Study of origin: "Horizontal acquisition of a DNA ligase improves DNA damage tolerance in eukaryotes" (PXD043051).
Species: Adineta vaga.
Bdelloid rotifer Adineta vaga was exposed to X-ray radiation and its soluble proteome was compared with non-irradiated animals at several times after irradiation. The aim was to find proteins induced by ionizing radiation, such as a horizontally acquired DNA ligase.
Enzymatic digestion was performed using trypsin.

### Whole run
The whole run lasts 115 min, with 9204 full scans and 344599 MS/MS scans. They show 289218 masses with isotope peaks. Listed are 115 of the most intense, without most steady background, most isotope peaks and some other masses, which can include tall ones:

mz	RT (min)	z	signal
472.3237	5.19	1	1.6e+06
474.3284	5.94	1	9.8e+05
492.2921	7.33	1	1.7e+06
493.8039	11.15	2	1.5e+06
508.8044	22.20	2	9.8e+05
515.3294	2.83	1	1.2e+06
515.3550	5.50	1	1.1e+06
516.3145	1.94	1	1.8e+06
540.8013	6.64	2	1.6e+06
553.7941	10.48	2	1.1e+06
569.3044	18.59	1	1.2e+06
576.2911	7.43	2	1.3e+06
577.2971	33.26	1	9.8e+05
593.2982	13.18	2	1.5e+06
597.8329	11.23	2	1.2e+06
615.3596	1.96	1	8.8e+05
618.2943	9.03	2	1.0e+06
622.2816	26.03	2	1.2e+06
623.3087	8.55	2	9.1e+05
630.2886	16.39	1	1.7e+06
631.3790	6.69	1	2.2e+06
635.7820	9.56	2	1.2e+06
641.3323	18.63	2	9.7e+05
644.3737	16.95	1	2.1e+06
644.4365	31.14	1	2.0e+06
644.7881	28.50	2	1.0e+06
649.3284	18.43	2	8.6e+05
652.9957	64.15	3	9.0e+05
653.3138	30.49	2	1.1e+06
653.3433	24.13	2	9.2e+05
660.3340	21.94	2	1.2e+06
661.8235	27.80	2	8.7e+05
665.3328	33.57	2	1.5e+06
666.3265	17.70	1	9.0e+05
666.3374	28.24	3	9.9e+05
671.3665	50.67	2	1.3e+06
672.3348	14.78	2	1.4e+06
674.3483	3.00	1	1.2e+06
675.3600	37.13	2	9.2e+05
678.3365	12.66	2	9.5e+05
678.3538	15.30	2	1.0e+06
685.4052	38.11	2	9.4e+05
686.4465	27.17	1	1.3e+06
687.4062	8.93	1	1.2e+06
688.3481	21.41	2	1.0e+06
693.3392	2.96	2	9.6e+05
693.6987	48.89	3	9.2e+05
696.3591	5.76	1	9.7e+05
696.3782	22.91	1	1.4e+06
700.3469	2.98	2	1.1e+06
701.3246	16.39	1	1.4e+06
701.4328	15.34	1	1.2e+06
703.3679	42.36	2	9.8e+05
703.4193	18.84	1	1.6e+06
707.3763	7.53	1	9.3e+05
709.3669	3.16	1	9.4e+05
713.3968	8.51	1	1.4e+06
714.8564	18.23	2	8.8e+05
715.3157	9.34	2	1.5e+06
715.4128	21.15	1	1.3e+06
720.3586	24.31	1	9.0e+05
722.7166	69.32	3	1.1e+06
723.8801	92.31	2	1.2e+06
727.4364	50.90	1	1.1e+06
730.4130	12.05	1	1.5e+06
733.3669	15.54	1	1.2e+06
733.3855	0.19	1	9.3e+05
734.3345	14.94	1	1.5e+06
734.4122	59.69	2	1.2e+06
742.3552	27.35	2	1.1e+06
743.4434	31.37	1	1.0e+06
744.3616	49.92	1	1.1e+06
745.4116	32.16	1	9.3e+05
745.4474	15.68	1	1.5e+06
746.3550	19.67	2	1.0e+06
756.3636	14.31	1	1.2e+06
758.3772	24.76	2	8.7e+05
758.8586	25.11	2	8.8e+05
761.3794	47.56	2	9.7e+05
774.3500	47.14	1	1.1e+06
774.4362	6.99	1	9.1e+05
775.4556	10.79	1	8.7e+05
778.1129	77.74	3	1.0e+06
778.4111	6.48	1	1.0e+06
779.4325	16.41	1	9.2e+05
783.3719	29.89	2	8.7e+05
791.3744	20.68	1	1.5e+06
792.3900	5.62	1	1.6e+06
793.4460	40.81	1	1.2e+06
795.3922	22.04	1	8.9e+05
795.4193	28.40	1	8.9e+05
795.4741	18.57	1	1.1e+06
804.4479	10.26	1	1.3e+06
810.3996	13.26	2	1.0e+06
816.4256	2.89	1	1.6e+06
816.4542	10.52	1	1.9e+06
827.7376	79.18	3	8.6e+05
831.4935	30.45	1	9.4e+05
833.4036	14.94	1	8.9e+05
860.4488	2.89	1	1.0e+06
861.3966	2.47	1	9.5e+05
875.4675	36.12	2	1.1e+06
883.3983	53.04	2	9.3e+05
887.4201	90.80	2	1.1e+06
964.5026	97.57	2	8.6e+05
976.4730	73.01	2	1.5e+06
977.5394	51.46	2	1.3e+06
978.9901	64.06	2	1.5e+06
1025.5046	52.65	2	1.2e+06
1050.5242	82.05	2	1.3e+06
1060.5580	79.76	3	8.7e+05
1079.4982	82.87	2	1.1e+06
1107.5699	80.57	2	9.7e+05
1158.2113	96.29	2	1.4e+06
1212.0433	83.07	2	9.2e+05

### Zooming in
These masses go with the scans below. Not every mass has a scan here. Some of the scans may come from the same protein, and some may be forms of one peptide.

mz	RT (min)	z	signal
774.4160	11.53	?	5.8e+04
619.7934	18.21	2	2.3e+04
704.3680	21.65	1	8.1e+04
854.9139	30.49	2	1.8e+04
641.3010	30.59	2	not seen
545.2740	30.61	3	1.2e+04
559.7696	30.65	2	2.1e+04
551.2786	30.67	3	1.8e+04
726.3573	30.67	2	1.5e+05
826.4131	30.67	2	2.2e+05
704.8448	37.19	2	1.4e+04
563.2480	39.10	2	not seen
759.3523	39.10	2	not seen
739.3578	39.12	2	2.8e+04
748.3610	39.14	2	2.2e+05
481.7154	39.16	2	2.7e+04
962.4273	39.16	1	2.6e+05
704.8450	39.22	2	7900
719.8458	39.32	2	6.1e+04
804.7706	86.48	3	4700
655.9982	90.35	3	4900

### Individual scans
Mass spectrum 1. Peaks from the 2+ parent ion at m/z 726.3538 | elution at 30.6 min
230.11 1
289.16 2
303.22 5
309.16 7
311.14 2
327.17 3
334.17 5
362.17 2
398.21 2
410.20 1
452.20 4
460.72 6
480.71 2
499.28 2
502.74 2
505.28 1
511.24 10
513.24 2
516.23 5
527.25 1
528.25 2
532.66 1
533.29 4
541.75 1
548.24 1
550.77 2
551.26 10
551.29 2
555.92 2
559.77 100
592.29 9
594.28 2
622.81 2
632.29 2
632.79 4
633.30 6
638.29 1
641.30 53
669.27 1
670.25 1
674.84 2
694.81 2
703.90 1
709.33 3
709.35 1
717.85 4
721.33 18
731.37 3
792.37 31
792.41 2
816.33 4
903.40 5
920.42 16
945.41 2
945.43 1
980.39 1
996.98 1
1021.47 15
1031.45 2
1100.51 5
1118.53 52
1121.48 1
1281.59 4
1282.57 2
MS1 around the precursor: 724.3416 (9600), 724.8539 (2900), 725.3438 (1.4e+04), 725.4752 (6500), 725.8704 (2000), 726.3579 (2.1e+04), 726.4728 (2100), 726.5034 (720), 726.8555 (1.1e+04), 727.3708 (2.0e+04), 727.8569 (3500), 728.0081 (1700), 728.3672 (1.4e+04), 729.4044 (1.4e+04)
Annotation:
internal-TQ	230.11
y2	303.22
internal-PTQ-18	309.16
internal-PTQ	327.17
b3	334.17
internal-YPT	362.17
internal-PTQA	398.21
y7-17^2	452.20
y7^2	460.72
y8^2	511.24
y9-17^2	551.26
y9^2	559.77
y4	592.29
y10-18^2	632.29
y10-17^2	632.79
y10-17^2 13C	633.30
y10^2	641.30
y5	721.33
b7	731.37
y6	792.37
y7-17	903.40
y7	920.42
y8	1021.47
y9-18	1100.51
y9	1118.53
y10	1281.59
Potential peptides:
* GLYPTQAEC(cam)EKR [tentative, 50%]
* GIYPTQAEC(cam)EKR [tentative, 50%]
Protein: Myosin alkali light chain (B3G3X5, Adineta vaga)

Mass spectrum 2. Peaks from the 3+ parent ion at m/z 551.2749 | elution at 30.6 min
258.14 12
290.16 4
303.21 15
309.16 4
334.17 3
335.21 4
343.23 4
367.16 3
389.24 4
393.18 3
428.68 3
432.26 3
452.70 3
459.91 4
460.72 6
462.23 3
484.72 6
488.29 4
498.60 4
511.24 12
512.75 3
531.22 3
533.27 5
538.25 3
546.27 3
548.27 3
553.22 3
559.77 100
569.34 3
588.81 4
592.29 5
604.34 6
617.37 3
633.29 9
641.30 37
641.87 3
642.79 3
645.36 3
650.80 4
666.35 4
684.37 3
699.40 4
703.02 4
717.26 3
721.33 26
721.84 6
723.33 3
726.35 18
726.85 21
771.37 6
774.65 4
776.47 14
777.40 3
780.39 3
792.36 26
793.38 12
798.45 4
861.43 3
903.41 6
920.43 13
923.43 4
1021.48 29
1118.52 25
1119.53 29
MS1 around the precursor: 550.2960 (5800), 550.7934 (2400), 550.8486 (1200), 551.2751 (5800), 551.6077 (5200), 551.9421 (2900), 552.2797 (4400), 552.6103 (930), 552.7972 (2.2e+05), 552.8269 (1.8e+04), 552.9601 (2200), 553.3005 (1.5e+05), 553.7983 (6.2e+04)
Annotation:
b3	258.14
y2	303.21
y3	432.26
y7^2	460.72
y8^2	511.24
y9^2	559.77
y4	592.29
y10^2	641.30
y5	721.33
y12^2	726.35
y12^2 13C	726.85
y6	792.36
y7-17	903.41
y7	920.43
y8	1021.48
y9	1118.52
y9 13C	1119.53
Potential peptides:
* SLGLYPTQAEC(cam)EKR [tentative, 50%]
* SLGIYPTQAEC(cam)EKR [tentative, 50%]
Protein: Myosin alkali light chain (B3G3X5, Adineta vaga)

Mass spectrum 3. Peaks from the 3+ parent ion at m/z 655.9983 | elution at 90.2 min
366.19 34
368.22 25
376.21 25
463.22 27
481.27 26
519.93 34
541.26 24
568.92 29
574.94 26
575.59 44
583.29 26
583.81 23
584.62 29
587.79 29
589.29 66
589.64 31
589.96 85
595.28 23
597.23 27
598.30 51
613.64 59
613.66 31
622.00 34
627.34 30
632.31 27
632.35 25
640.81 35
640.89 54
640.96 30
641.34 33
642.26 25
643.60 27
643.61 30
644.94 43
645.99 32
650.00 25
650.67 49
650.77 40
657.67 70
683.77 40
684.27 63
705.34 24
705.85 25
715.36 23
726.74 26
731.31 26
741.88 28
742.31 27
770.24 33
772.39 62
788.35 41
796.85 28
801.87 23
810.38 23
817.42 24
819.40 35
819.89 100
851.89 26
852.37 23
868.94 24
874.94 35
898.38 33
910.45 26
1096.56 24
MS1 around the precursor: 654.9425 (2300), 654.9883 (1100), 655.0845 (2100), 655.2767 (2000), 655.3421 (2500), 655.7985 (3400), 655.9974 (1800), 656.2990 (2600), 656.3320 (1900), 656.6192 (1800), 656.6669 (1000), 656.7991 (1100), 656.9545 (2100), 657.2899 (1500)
Annotation: no ion series assigned
Potential peptides: none found

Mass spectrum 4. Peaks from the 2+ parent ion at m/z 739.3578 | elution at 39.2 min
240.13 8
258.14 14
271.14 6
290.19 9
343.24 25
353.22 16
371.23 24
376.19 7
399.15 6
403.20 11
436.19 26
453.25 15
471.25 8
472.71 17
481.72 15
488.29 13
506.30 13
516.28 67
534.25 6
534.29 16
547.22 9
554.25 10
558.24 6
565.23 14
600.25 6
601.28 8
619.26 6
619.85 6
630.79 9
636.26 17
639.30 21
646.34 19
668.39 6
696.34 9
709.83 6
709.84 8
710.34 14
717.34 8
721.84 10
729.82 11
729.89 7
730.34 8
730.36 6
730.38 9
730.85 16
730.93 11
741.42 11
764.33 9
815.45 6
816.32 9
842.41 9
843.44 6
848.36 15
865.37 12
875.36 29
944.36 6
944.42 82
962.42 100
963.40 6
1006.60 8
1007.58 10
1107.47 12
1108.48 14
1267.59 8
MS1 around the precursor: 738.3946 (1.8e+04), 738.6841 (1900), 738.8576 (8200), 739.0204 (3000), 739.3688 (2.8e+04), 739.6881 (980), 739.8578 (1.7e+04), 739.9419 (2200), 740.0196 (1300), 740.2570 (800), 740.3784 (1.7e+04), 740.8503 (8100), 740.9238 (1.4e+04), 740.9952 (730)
Annotation:
b3-18	240.13
b3	258.14
a4	343.24
b4-18	353.22
b4	371.23
y3	436.19
y8^2	472.71
a5	506.30
b5-18	516.28
b5	534.29
y4-18	547.22
y9^2	554.25
y4	565.23
y11-17^2	630.79
y5	636.26
y11^2	639.30
parent-18^2	730.36
parent-17^2	730.85
y6	764.33
y8	944.42
y9	1107.47
y9 13C	1108.48
Potential peptides:
* SLGLYPT(-h2o)QAEC(cam)EK [fair, 70%]
Protein: Myosin alkali light chain (B3G3X5, Adineta vaga), if the peptide is right

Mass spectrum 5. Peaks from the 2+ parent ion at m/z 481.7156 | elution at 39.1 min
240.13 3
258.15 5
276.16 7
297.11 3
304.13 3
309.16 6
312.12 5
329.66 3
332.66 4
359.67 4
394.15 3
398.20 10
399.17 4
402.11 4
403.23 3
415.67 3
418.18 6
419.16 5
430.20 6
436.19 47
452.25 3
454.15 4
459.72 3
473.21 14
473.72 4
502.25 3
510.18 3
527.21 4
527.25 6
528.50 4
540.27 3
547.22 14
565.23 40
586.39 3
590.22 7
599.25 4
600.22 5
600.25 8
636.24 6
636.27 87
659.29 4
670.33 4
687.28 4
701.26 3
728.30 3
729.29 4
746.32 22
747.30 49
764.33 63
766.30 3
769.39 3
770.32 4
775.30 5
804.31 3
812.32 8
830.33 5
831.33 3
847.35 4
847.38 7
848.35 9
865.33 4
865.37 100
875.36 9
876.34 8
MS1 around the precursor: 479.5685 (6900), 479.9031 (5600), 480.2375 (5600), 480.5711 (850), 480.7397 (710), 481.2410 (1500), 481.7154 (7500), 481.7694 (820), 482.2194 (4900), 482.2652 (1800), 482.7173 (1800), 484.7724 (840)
Annotation:
y2-18	258.15
y2	276.16
b3-18	309.16
b4	398.20
y3-18	418.18
y3-17	419.16
internal-TQAE	430.20
y3	436.19
parent-17^2	473.21
b5	527.25
y4-18	547.22
y4	565.23
y5	636.27
b6	687.28
y6-18	746.32
y6-17	747.30
y6	764.33
y7-17	848.35
y7	865.37
Potential peptides:
* PTQAEC(cam)EK [firm, 99%]
Protein: Myosin alkali light chain (B3G3X5, Adineta vaga)

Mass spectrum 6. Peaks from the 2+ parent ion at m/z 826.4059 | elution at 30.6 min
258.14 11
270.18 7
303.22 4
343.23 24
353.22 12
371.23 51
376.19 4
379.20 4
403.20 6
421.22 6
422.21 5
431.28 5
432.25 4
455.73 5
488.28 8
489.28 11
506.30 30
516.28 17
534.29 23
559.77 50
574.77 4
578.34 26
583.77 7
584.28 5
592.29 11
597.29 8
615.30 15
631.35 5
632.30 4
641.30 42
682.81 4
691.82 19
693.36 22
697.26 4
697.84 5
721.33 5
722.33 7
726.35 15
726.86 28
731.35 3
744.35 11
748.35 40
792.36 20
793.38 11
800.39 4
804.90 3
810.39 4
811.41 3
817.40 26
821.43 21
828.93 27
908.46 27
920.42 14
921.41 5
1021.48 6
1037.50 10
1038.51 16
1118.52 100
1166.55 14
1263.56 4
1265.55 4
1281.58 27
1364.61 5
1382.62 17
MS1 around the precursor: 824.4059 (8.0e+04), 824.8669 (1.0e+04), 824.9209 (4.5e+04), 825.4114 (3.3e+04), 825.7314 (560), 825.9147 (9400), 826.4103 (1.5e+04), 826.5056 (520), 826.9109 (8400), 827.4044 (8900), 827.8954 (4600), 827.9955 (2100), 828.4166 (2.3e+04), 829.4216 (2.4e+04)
Annotation:
b3	258.14
y2	303.22
a4	343.23
b4-18	353.22
b4	371.23
y3	432.25
a5	506.30
b5-18	516.28
b5	534.29
y9^2	559.77
y4	592.29
b6	631.35
y10-18^2	632.30
y10^2	641.30
y11^2	697.84
y5	721.33
y12^2	726.35
y6	792.36
parent-18^2	817.40
y7	920.42
y8	1021.48
y9	1118.52
y10-18	1263.56
y10	1281.58
Potential peptides:
* SLGLYPTQAEC(cam)EKR [tentative, 50%]
* SLGIYPTQAEC(cam)EKR [tentative, 50%]
Protein: Myosin alkali light chain (B3G3X5, Adineta vaga)

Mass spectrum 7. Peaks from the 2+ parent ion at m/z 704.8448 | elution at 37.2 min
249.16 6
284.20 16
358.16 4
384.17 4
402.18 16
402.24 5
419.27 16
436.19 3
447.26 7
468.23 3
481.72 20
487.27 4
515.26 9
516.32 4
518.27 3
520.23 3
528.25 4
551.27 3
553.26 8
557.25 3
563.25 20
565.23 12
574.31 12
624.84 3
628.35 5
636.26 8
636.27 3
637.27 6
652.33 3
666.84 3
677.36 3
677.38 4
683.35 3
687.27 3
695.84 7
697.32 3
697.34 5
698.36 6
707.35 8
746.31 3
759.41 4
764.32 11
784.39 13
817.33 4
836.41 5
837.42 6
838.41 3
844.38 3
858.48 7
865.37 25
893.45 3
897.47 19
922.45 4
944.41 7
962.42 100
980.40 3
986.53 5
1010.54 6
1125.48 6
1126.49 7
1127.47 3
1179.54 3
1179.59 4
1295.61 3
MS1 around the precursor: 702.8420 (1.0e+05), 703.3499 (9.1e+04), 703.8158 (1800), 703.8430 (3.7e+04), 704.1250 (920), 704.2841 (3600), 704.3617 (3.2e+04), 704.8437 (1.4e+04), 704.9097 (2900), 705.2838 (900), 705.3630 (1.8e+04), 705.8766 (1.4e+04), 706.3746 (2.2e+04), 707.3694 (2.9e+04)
Annotation:
b3	284.20
a4	419.27
y3	436.19
b4	447.26
y8^2	481.72
y9^2	563.25
y4	565.23
y5	636.26
parent-18^2	695.84
y6-18	746.31
y6	764.32
y7	865.37
y8-18	944.41
y8	962.42
y9	1125.48
y9 13C	1126.49
y11	1295.61
Potential peptides:
* LGLYPTQAEC(cam)EK [tentative, 50%]
* LGIYPTQAEC(cam)EK [tentative, 50%]
Protein: Myosin alkali light chain (B3G3X5, Adineta vaga)

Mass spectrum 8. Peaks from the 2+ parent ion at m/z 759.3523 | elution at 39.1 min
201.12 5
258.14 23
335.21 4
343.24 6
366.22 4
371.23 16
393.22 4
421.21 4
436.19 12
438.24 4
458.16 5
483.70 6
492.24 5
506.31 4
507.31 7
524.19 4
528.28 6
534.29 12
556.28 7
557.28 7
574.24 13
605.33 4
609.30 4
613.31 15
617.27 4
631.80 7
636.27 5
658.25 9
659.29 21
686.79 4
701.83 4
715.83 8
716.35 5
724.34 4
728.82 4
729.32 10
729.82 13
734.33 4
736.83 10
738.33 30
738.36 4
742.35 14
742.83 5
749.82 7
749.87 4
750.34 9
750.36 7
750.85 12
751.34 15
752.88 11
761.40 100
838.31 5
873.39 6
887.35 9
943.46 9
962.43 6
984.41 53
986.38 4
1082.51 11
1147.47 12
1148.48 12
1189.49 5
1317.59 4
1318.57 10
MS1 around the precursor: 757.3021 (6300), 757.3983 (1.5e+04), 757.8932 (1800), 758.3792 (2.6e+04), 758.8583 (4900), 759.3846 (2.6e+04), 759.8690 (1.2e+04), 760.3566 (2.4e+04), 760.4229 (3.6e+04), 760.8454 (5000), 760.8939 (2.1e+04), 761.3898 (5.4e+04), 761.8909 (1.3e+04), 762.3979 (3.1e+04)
Annotation:
b2	201.12
b3	258.14
a4	343.24
b4	371.23
y3	436.19
y8-18^2	483.70
b5	534.29
y9^2	574.24
y5	658.25
y11^2	659.29
y12^2	715.83
parent-18^2	750.34
parent-17^2	750.85
y7	887.35
y8	984.41
b10	1082.51
y9	1147.47
y9 13C	1148.48
y11	1317.59
Potential peptides:
* SLGLYPTQAEC(cam)EK + a sodium ion in place of a proton (+21.982 Da) (site open) [tentative, 45%]
* SLGIYPTQAEC(cam)EK with a sodium ion in place of a proton (+21.982 Da) (unlocalised) [tentative, 45%]
Protein: Myosin alkali light chain (B3G3X5, Adineta vaga)

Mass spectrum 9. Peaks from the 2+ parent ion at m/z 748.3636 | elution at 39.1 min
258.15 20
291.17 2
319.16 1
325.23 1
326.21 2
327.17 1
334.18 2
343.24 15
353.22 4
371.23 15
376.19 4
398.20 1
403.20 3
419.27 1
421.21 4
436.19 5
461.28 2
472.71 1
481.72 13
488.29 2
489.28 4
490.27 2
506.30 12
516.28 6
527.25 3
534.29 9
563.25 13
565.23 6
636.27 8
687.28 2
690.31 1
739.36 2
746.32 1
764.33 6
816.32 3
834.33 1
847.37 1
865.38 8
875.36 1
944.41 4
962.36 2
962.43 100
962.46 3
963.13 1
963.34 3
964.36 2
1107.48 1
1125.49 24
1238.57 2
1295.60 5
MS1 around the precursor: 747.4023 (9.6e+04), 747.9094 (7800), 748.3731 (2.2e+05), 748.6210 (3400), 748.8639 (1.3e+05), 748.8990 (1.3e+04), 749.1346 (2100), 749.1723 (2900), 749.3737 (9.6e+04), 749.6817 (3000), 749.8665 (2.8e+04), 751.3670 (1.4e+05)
Annotation:
b3	258.15
internal-PTQ	327.17
internal-GLY	334.18
a4	343.24
b4-18	353.22
b4	371.23
internal-PTQA	398.20
y3	436.19
y8-18^2	472.71
y8^2	481.72
a5	506.30
b5-18	516.28
internal-PTQAE	527.25
b5	534.29
y9^2	563.25
y4	565.23
y5	636.27
internal-PTQAEC(cam)	687.28
parent-18^2	739.36
y6-18	746.32
y6	764.33
y7-18	847.37
y7	865.38
y8-18	944.41
y8	962.43
y9-18	1107.48
y9	1125.49
y10	1238.57
y11	1295.60
Potential peptides:
* SLGLYPTQAEC(cam)EK [tentative, 50%]
* SLGIYPTQAEC(cam)EK [tentative, 50%]
Protein: Myosin alkali light chain (B3G3X5, Adineta vaga)

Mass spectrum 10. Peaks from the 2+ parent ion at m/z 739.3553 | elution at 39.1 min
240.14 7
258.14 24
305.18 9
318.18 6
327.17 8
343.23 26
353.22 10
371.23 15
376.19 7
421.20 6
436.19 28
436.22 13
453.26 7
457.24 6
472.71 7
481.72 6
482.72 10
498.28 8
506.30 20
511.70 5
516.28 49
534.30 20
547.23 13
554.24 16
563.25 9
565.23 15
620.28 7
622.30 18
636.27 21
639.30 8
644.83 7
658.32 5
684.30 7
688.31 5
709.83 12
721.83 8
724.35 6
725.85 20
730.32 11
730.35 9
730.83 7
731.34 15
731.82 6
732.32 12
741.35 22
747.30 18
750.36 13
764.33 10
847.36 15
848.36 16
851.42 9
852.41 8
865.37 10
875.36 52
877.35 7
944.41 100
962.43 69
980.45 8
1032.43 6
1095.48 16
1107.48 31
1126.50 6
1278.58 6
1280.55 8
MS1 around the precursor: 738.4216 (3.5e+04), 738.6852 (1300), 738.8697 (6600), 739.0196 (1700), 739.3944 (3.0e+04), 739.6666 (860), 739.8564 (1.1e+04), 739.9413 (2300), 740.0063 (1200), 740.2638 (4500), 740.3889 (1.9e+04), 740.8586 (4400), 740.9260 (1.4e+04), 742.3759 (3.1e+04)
Annotation: no ion series assigned
Potential peptides: unidentified

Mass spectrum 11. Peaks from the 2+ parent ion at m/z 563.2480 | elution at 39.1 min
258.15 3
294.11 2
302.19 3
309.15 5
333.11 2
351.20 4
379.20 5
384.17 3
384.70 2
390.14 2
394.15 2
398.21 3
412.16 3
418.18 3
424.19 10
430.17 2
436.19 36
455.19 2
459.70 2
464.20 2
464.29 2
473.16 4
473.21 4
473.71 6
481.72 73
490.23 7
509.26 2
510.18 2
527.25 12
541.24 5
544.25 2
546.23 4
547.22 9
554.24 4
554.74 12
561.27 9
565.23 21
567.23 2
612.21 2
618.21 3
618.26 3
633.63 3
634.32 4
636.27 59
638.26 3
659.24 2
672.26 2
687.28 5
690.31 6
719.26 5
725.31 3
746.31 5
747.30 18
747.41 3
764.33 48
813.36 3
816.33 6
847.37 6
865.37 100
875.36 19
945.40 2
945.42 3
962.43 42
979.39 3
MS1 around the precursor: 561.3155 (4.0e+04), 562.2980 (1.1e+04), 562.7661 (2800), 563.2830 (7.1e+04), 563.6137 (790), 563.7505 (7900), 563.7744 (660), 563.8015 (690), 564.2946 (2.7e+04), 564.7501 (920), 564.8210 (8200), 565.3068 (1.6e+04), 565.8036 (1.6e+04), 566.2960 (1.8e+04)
Compared with scan 5, the neutral mass is about 163.06 Da heavier. Recurring here: scan 5's y3, y4, y5, y6 and y7. Moved by the same mass: that scan's b4 to 561.27 (b5 here), b5 to 690.31 (b6 here).
Annotation:
y2-18	258.15
internal-PTQA	398.21
y3-18	418.18
y7-18^2	424.19
y3	436.19
b4-17	473.21
y8^2	481.72
b4	490.23
internal-PTQAE	527.25
b5-17	544.25
y4-18	547.22
parent-18^2	554.24
parent-17^2	554.74
b5	561.27
y4	565.23
y5-18	618.26
y5	636.27
internal-PTQAEC(cam)	687.28
b6	690.31
y6-18	746.31
y6-17	747.30
y6	764.33
y7-18	847.37
y7	865.37
y8-17	945.40
y8	962.43
b8	979.39
Potential peptides:
* YPTQAEC(cam)EK [firm, 99%]
Protein: Myosin alkali light chain (B3G3X5, Adineta vaga)

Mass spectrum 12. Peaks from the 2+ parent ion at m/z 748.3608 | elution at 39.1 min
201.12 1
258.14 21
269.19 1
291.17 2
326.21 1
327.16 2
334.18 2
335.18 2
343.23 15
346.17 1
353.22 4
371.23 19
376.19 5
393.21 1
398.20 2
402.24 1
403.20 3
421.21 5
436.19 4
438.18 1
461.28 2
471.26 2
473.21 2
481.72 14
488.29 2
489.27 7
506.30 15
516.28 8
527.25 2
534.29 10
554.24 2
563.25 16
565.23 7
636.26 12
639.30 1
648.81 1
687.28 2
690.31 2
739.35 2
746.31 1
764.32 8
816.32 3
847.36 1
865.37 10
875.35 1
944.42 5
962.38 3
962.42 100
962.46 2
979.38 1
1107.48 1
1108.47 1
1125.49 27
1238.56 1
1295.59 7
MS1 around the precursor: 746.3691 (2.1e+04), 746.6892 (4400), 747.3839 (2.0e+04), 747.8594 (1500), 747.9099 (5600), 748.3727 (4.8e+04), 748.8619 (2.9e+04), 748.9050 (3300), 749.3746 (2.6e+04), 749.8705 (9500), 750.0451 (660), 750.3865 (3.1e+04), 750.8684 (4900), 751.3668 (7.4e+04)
Annotation:
b2	201.12
b3	258.14
internal-PTQ	327.16
internal-GLY	334.18
a4	343.23
b4-18	353.22
b4	371.23
internal-PTQA	398.20
y3	436.19
y8-17^2	473.21
y8^2	481.72
a5	506.30
b5-18	516.28
internal-PTQAE	527.25
b5	534.29
y9-18^2	554.24
y9^2	563.25
y4	565.23
y5	636.26
y11-18^2	639.30
internal-PTQAEC(cam)	687.28
parent-18^2	739.35
y6-18	746.31
y6	764.32
y7-18	847.36
y7	865.37
y8-18	944.42
y8	962.42
y9-18	1107.48
y9-17	1108.47
y9	1125.49
y11	1295.59
Potential peptides:
* SLGLYPTQAEC(cam)EK [tentative, 50%]
* SLGIYPTQAEC(cam)EK [tentative, 50%]
Protein: Myosin alkali light chain (B3G3X5, Adineta vaga)

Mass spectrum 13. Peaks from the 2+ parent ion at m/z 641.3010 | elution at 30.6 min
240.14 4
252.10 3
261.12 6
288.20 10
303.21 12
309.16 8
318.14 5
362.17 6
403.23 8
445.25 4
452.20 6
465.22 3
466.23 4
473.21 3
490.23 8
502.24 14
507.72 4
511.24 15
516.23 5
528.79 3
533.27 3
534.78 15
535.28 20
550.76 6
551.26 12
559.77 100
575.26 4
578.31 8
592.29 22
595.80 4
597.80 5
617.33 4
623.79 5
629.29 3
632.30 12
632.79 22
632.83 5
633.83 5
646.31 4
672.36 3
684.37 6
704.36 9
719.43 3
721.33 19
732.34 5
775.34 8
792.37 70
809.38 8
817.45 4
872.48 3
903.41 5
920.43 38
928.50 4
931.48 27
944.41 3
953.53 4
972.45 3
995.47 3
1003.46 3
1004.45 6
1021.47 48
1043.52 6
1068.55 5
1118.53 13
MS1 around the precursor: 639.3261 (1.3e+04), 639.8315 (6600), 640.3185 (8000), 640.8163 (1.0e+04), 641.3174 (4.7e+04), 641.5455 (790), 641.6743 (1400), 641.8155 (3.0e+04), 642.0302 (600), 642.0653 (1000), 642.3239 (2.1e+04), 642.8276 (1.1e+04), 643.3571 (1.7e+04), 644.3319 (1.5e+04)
Relative to scan 11, the neutral mass is about 156.11 Da heavier. The peaks in common include that scan's b4. Moved by the same mass: scan 11's y3 to 592.29 (y4 here), y4 to 721.33 (y5 here), y5 to 792.37 (y6 here), y6 to 920.43 (y7 here), y7 to 1021.47 (y8 here).
Annotation:
b2	261.12
y2	303.21
b3	362.17
y7-17^2	452.20
b4	490.23
y8-18^2	502.24
y8^2	511.24
y9-18^2	550.76
y9-17^2	551.26
y9^2	559.77
y4-17	575.26
y4	592.29
parent-18^2	632.30
parent-17^2	632.79
y5	721.33
y6-17	775.34
y6	792.37
y7-17	903.41
y7	920.43
y8-18	1003.46
y8-17	1004.45
y8	1021.47
y9	1118.53
Potential peptides:
* YPTQAEC(cam)EKR [firm, 99%]
Protein: Myosin alkali light chain (B3G3X5, Adineta vaga)

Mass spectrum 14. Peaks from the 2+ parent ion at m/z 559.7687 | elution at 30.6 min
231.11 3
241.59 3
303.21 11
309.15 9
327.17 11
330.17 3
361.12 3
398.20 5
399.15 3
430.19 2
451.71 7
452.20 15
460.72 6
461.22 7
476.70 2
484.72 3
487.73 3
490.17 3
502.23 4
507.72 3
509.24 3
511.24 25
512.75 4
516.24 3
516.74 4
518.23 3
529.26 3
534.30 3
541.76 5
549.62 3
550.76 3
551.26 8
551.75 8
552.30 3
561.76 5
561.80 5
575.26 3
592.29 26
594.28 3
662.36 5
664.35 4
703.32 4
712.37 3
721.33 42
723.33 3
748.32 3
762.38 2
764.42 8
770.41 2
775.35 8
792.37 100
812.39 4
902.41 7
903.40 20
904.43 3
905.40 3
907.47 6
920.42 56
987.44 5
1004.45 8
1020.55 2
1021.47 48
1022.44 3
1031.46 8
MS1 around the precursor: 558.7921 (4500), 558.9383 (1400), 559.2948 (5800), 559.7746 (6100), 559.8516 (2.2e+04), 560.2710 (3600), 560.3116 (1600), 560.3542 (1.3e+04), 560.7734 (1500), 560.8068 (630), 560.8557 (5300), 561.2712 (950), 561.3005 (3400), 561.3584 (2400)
Against scan 5, the neutral mass is about 156.11 Da heavier. Recurring here: scan 5's b4. Shifted by that mass: that scan's y3 to 592.29 (y4 here), y4 to 721.33 (y5 here), y5 to 792.37 (y6 here), y6 to 920.42 (y7 here), y7 to 1021.47 (y8 here).
Annotation:
y2	303.21
b3-18	309.15
b3	327.17
internal-AEC(cam)	361.12
b4	398.20
internal-TQAE	430.19
y7-18^2	451.71
y7-17^2	452.20
y7^2	460.72
y7^2 13C	461.22
y8-18^2	502.23
b5-18	509.24
y8^2	511.24
parent-18^2	550.76
y4-17	575.26
y4	592.29
y5-18	703.32
y5	721.33
y6-17	775.35
y6	792.37
y7-18	902.41
y7-17	903.40
y7	920.42
y8-17	1004.45
y8	1021.47
Potential peptides:
* PTQAEC(cam)EKR [firm, 99%]
Protein: Myosin alkali light chain (B3G3X5, Adineta vaga)

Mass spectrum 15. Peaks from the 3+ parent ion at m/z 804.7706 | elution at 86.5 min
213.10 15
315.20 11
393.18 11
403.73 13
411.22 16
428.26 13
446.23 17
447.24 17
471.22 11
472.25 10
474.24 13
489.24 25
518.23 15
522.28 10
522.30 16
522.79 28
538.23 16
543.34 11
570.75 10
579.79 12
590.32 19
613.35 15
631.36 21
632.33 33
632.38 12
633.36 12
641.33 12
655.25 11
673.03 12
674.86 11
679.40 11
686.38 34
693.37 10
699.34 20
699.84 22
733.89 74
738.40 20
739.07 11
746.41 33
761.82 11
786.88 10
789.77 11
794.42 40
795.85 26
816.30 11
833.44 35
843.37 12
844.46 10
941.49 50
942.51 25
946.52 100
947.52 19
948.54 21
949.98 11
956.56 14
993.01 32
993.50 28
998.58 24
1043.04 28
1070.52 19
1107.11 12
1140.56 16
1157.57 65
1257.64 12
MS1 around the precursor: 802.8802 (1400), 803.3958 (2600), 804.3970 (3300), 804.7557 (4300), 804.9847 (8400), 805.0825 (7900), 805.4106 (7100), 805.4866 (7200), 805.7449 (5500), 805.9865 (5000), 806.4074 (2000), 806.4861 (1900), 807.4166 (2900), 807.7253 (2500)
Annotation:
y3	315.20
y4	446.23
b9^2	522.28
y5	631.36
b6	686.38
y12^2	733.89
y6	794.42
b7	833.44
y7	941.49
b8	946.52
y16^2	993.01
y8	1070.52
y9	1157.57
Potential peptides:
* SLKVEEFLPIVSEFYK(cam)MPAK [speculative, 35%]
* SIKVEEFLPIVSEFYK(cam)MPAK [speculative, 35%]
Protein: Myosin alkali light chain (B3G3X5, Adineta vaga), if the peptide is right

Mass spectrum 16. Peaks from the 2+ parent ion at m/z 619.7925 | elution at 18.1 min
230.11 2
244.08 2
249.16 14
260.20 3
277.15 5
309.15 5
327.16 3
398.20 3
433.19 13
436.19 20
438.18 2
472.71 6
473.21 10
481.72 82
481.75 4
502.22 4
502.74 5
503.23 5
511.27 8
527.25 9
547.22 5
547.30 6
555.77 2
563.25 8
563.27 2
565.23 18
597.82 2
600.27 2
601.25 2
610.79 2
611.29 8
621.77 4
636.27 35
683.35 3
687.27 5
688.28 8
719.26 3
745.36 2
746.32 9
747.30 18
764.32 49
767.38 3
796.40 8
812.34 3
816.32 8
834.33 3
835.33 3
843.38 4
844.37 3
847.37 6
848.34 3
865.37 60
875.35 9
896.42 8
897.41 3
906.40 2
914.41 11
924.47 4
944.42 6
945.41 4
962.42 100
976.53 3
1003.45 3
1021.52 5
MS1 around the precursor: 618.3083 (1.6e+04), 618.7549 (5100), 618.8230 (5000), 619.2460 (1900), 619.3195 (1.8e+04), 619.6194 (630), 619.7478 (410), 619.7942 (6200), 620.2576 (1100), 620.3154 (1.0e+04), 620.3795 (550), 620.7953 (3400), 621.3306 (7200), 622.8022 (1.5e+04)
Annotation:
internal-TQ	230.11
a2	249.16
b2	277.15
internal-PTQ	327.16
internal-PTQA	398.20
y7^2	433.19
y3	436.19
y8-18^2	472.71
y8-17^2	473.21
y8^2	481.72
internal-PTQAE	527.25
y4-18	547.22
y9^2	563.25
y4	565.23
parent-18^2	610.79
parent-17^2	611.29
y5	636.27
y6-18	746.32
y6-17	747.30
y6	764.32
y7-18	847.37
y7-17	848.34
y7	865.37
y8-18	944.42
b8-18	945.41
y8	962.42
Potential peptides:
* LYPTQAEC(cam)EK [tentative, 50%]
* IYPTQAEC(cam)EK [tentative, 50%]
Protein: Myosin alkali light chain (B3G3X5, Adineta vaga)

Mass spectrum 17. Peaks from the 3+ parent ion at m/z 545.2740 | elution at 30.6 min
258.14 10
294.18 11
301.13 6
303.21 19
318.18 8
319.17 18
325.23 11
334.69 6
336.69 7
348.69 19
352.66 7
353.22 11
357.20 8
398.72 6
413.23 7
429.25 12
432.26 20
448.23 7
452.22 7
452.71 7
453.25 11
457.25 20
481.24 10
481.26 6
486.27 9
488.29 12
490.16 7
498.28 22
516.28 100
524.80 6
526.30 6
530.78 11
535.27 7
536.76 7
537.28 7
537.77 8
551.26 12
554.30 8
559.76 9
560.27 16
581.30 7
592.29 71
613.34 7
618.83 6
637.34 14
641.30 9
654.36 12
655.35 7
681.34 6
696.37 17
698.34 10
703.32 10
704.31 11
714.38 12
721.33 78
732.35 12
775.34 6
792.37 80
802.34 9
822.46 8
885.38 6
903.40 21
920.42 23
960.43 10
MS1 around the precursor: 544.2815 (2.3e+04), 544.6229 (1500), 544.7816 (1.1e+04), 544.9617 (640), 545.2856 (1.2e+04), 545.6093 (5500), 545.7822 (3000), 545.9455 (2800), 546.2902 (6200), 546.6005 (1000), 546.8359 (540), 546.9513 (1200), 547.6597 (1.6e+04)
Annotation:
internal-EK	258.14
y2	303.21
a4	325.23
b4	353.22
y3	432.26
a5	488.29
b5-18	498.28
b5	516.28
y9-17^2	551.26
y9^2	559.76
y4	592.29
b6	613.34
y10^2	641.30
b7-18	696.37
y5-18	703.32
y5-17	704.31
b7	714.38
y5	721.33
y6-17	775.34
y6	792.37
y7-17	903.40
y7	920.42
Potential peptides:
* S(-h2o)LGLYPTQAEC(cam)EKR [tentative, 40%]
* S(-h2o)LGIYPTQAEC(cam)EKR [tentative, 40%]
Protein: Myosin alkali light chain (B3G3X5, Adineta vaga)

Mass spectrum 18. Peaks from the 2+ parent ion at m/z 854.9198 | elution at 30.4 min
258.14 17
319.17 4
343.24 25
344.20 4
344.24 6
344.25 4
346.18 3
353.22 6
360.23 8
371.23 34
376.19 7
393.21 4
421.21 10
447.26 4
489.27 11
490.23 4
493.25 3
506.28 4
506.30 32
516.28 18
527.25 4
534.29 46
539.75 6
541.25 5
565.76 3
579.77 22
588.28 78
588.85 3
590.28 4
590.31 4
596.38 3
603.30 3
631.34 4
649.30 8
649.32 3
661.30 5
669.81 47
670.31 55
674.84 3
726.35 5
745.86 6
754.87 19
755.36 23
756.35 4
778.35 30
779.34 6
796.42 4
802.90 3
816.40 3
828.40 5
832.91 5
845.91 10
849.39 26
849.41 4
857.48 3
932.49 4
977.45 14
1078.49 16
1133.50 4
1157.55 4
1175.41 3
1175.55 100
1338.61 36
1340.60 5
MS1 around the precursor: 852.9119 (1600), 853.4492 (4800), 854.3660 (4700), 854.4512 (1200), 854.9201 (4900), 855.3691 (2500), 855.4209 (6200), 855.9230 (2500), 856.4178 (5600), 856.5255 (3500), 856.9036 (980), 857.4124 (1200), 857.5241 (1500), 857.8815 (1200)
Annotation:
b3	258.14
b4-18	353.22
y2	360.23
b4	371.23
internal-LGLY	447.26
y3	489.27
a5	506.30
b5-18	516.28
internal-PTQAE	527.25
b5	534.29
y8^2	539.75
y9-17^2	579.77
y9^2	588.28
b6	631.34
y4	649.30
y10-17^2	661.30
y10^2	669.81
y10^2 13C	670.31
y11^2	726.35
y12-18^2	745.86
y12^2	754.87
y12^2 13C	755.36
y5	778.35
y13-17^2	802.90
parent-18^2	845.91
y6	849.39
y7	977.45
y8	1078.49
y9-18	1157.55
y9	1175.55
y10	1338.61
Potential peptides:
* SLGLYPTQAEC(cam)EK(cam)R [speculative, 35%]
* SLGIYPTQAEC(cam)EK(cam)R [speculative, 35%]
Protein: Myosin alkali light chain (B3G3X5, Adineta vaga), if the peptide is right

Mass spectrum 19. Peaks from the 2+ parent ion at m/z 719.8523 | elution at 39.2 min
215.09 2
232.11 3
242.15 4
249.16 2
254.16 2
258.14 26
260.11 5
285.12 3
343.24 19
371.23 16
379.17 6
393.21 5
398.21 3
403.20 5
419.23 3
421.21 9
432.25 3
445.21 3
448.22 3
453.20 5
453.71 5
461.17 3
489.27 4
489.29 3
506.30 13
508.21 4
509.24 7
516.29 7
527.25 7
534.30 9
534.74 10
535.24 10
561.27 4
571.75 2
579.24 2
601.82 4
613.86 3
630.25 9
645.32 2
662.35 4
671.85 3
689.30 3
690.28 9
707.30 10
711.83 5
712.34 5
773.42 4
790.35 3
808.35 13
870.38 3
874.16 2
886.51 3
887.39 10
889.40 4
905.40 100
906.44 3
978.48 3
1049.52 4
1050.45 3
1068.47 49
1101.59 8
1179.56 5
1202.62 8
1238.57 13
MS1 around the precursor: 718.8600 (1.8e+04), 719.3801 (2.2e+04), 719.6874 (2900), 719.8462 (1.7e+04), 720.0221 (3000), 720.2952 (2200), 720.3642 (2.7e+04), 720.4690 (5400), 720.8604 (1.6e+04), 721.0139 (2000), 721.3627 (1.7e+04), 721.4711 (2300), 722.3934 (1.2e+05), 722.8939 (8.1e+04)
Annotation:
b3	258.14
a4	343.24
b4	371.23
y3	379.17
y8^2	453.20
y8^2 13C	453.71
a5	506.30
y4	508.21
b5-18	516.29
internal-PTQAE	527.25
b5	534.30
y9^2	534.74
y9^2 13C	535.24
y5	579.24
internal-PTQAEC	630.25
y6-18	689.30
y6-17	690.28
y6	707.30
y7-18	790.35
y7	808.35
y8-18	887.39
y8	905.40
y9-18	1050.45
y9	1068.47
y11	1238.57
Potential peptides:
* SLGLYPTQAECEK [tentative, 50%]
* SLGIYPTQAECEK [tentative, 50%]
Protein: Myosin alkali light chain (B3G3X5, Adineta vaga)

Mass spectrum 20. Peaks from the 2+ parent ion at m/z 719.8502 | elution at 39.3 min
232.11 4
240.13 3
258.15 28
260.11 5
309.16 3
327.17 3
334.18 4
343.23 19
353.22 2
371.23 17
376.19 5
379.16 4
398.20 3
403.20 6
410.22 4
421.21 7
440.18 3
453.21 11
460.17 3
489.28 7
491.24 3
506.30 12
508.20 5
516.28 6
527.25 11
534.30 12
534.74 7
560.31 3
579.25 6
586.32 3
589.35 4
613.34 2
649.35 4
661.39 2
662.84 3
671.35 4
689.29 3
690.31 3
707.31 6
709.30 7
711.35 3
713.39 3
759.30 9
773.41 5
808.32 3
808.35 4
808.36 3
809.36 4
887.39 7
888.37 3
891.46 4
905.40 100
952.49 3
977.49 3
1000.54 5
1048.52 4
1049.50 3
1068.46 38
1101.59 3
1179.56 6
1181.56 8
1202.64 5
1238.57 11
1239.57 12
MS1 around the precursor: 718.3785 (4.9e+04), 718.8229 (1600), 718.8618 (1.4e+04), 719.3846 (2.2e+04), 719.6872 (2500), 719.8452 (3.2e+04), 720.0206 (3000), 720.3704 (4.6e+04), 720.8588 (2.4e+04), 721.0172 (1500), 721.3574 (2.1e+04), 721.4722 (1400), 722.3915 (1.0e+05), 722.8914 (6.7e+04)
Annotation:
b3-18	240.13
b3	258.15
internal-PTQ	327.17
internal-GLY	334.18
a4	343.23
b4-18	353.22
b4	371.23
y3	379.16
internal-PTQA	398.20
y8^2	453.21
a5	506.30
y4	508.20
b5-18	516.28
internal-PTQAE	527.25
b5	534.30
y9^2	534.74
y5	579.25
b6-18	613.34
y6-18	689.29
y6	707.31
y7	808.35
y8-18	887.39
y8-17	888.37
y8	905.40
y9	1068.46
y10	1181.56
y11	1238.57
y11 13C	1239.57
Potential peptides:
* SLGLYPTQAECEK [tentative, 50%]
* SLGIYPTQAECEK [tentative, 50%]
Protein: Myosin alkali light chain (B3G3X5, Adineta vaga)

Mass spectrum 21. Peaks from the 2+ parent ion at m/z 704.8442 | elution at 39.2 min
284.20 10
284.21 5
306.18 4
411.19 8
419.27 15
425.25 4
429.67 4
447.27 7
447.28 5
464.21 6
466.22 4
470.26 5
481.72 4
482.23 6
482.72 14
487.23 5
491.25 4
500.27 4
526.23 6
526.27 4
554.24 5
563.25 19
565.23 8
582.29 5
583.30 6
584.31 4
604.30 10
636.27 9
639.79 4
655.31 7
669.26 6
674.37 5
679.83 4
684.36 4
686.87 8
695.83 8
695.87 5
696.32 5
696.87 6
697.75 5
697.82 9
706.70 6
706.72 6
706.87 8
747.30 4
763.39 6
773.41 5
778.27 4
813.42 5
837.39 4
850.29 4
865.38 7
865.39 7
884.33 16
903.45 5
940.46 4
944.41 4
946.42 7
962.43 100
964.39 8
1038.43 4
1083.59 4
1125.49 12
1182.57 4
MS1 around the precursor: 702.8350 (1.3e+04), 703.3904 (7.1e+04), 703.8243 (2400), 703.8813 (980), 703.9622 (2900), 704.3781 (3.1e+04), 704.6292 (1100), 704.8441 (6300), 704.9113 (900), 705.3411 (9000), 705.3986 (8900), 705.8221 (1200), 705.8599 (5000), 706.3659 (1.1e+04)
Annotation:
b3	284.20
a4	419.27
b4	447.27
y8^2	481.72
y9-18^2	554.24
y9^2	563.25
y4	565.23
y5	636.27
y11-17^2	639.79
parent-18^2	695.83
parent-17^2	696.32
y6-17	747.30
b7	773.41
y7	865.38
y8-18	944.41
y8	962.43
y9	1125.49
Potential peptides:
* LGLYPTQAEC(cam)EK [tentative, 40%]
* LGIYPTQAEC(cam)EK [tentative, 40%]
Protein: Myosin alkali light chain (B3G3X5, Adineta vaga), if the peptide is right

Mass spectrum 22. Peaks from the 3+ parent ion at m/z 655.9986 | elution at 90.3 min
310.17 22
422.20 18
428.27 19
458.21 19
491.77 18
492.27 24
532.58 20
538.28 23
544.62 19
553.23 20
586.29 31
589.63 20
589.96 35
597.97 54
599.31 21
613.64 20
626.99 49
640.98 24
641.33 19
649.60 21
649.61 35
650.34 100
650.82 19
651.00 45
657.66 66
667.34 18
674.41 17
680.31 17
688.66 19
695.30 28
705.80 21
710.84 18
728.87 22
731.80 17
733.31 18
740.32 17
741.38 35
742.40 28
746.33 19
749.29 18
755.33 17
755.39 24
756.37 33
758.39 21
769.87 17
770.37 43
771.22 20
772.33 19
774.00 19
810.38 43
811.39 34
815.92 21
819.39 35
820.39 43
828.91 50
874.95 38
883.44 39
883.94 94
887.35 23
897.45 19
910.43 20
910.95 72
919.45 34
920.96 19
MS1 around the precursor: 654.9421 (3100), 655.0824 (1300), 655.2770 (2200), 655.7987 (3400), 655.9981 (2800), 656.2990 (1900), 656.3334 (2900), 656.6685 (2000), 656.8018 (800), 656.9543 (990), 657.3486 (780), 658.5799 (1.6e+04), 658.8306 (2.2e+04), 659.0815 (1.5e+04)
Annotation:
y2	310.17
y8^2	491.77
y4	586.29
y15^3	626.99
b13^2	755.39
y12^2	769.87
y13-18^2	810.38
y13^2	819.39
b14-17^2	820.39
b14^2	828.91
y14^2	883.44
b15^2	910.43
Potential peptides:
* SLKVEEFLPIVSEFYK plus a calcium ion in place of two protons (+37.947 Da), site not determined [speculative, 30%]
* SIKVEEFLPIVSEFYK plus a calcium ion in place of two protons (+37.947 Da), site not determined [speculative, 30%]
* QWLQEIDRYASESVNK [speculative, 5%]
Protein: Myosin alkali light chain (B3G3X5, Adineta vaga), if the peptide is right

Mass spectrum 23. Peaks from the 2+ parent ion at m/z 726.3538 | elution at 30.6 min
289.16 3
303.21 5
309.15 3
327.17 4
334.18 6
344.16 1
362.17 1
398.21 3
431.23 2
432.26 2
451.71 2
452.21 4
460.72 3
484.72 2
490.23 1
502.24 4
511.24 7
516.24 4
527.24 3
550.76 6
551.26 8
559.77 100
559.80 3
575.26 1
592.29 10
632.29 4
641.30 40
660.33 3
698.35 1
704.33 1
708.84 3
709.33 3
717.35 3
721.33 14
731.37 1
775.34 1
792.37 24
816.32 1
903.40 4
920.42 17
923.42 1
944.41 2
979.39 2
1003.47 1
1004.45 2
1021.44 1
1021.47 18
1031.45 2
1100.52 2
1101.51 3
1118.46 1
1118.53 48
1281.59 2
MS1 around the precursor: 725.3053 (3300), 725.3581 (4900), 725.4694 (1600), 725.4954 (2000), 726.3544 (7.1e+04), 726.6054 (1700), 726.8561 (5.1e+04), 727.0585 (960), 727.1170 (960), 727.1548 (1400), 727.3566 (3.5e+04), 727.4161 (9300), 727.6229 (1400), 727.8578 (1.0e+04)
Annotation:
y2	303.21
internal-PTQ-18	309.15
internal-PTQ	327.17
b3	334.18
internal-YPT-18	344.16
internal-YPT	362.17
internal-PTQA	398.21
b4	431.23
y3	432.26
y7-18^2	451.71
y7-17^2	452.21
y7^2	460.72
internal-YPTQ	490.23
y8-18^2	502.24
y8^2	511.24
internal-PTQAE	527.24
y9-18^2	550.76
y9-17^2	551.26
y9^2	559.77
y4-17	575.26
y4	592.29
y10-18^2	632.29
y10^2	641.30
b6	660.33
parent-18^2	717.35
y5	721.33
b7	731.37
y6-17	775.34
y6	792.37
y7-17	903.40
y7	920.42
y8-18	1003.47
y8-17	1004.45
y8	1021.47
y9-18	1100.52
y9-17	1101.51
y9	1118.53
y10	1281.59
Potential peptides:
* GLYPTQAEC(cam)EKR [tentative, 50%]
* GIYPTQAEC(cam)EKR [tentative, 50%]
Protein: Myosin alkali light chain (B3G3X5, Adineta vaga)

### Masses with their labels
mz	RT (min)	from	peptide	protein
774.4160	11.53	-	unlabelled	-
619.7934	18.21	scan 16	LYPTQAEC(cam)EK (I or L uncertain)	Myosin alkali light chain (B3G3X5)
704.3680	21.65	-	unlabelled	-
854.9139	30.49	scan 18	SLGLYPTQAEC(cam)EK(cam)R (only a guess)	Myosin alkali light chain (B3G3X5), if the peptide is right
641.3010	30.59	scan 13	YPTQAEC(cam)EKR	Myosin alkali light chain (B3G3X5)
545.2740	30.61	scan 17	S(-h2o)LGLYPTQAEC(cam)EKR (I or L uncertain)	Myosin alkali light chain (B3G3X5)
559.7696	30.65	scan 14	PTQAEC(cam)EKR	Myosin alkali light chain (B3G3X5)
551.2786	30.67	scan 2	SLGLYPTQAEC(cam)EKR (I or L uncertain)	Myosin alkali light chain (B3G3X5)
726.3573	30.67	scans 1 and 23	GLYPTQAEC(cam)EKR (I or L uncertain)	Myosin alkali light chain (B3G3X5)
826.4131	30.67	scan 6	SLGLYPTQAEC(cam)EKR (I or L uncertain)	Myosin alkali light chain (B3G3X5)
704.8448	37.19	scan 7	LGLYPTQAEC(cam)EK (I or L uncertain)	Myosin alkali light chain (B3G3X5)
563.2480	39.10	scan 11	YPTQAEC(cam)EK	Myosin alkali light chain (B3G3X5)
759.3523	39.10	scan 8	SLGLYPTQAEC(cam)EK with a sodium ion in place of a proton (+21.982 Da) (unlocalised) (I or L uncertain)	Myosin alkali light chain (B3G3X5)
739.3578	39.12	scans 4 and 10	SLGLYPT(-h2o)QAEC(cam)EK (uncertain)	Myosin alkali light chain (B3G3X5), if the peptide is right
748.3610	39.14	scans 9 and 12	SLGLYPTQAEC(cam)EK (I or L uncertain)	Myosin alkali light chain (B3G3X5)
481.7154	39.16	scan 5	PTQAEC(cam)EK	Myosin alkali light chain (B3G3X5)
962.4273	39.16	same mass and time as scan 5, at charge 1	PTQAEC(cam)EK	Myosin alkali light chain (B3G3X5)
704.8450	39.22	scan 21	LGLYPTQAEC(cam)EK (only a guess)	Myosin alkali light chain (B3G3X5), if the peptide is right
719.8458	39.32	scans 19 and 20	SLGLYPTQAECEK (I or L uncertain)	Myosin alkali light chain (B3G3X5)
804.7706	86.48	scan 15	SLKVEEFLPIVSEFYK(cam)MPAK (only a guess)	Myosin alkali light chain (B3G3X5), if the peptide is right
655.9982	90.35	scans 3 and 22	SLKVEEFLPIVSEFYK + a calcium ion in place of two protons (+37.947 Da) (site open) (only a guess)	Myosin alkali light chain (B3G3X5), if the peptide is right

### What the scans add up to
- Scans 1, 2, 5, 6, 7, 8, 9, 11, 12, 13, 14, 16, 17, 19, 20 and 23: 9 peptides of Myosin alkali light chain (B3G3X5, Adineta vaga). These scans cover residues 38-51 of its 160 residues. Scans 4, 15, 18, 21 and 22 may belong here too.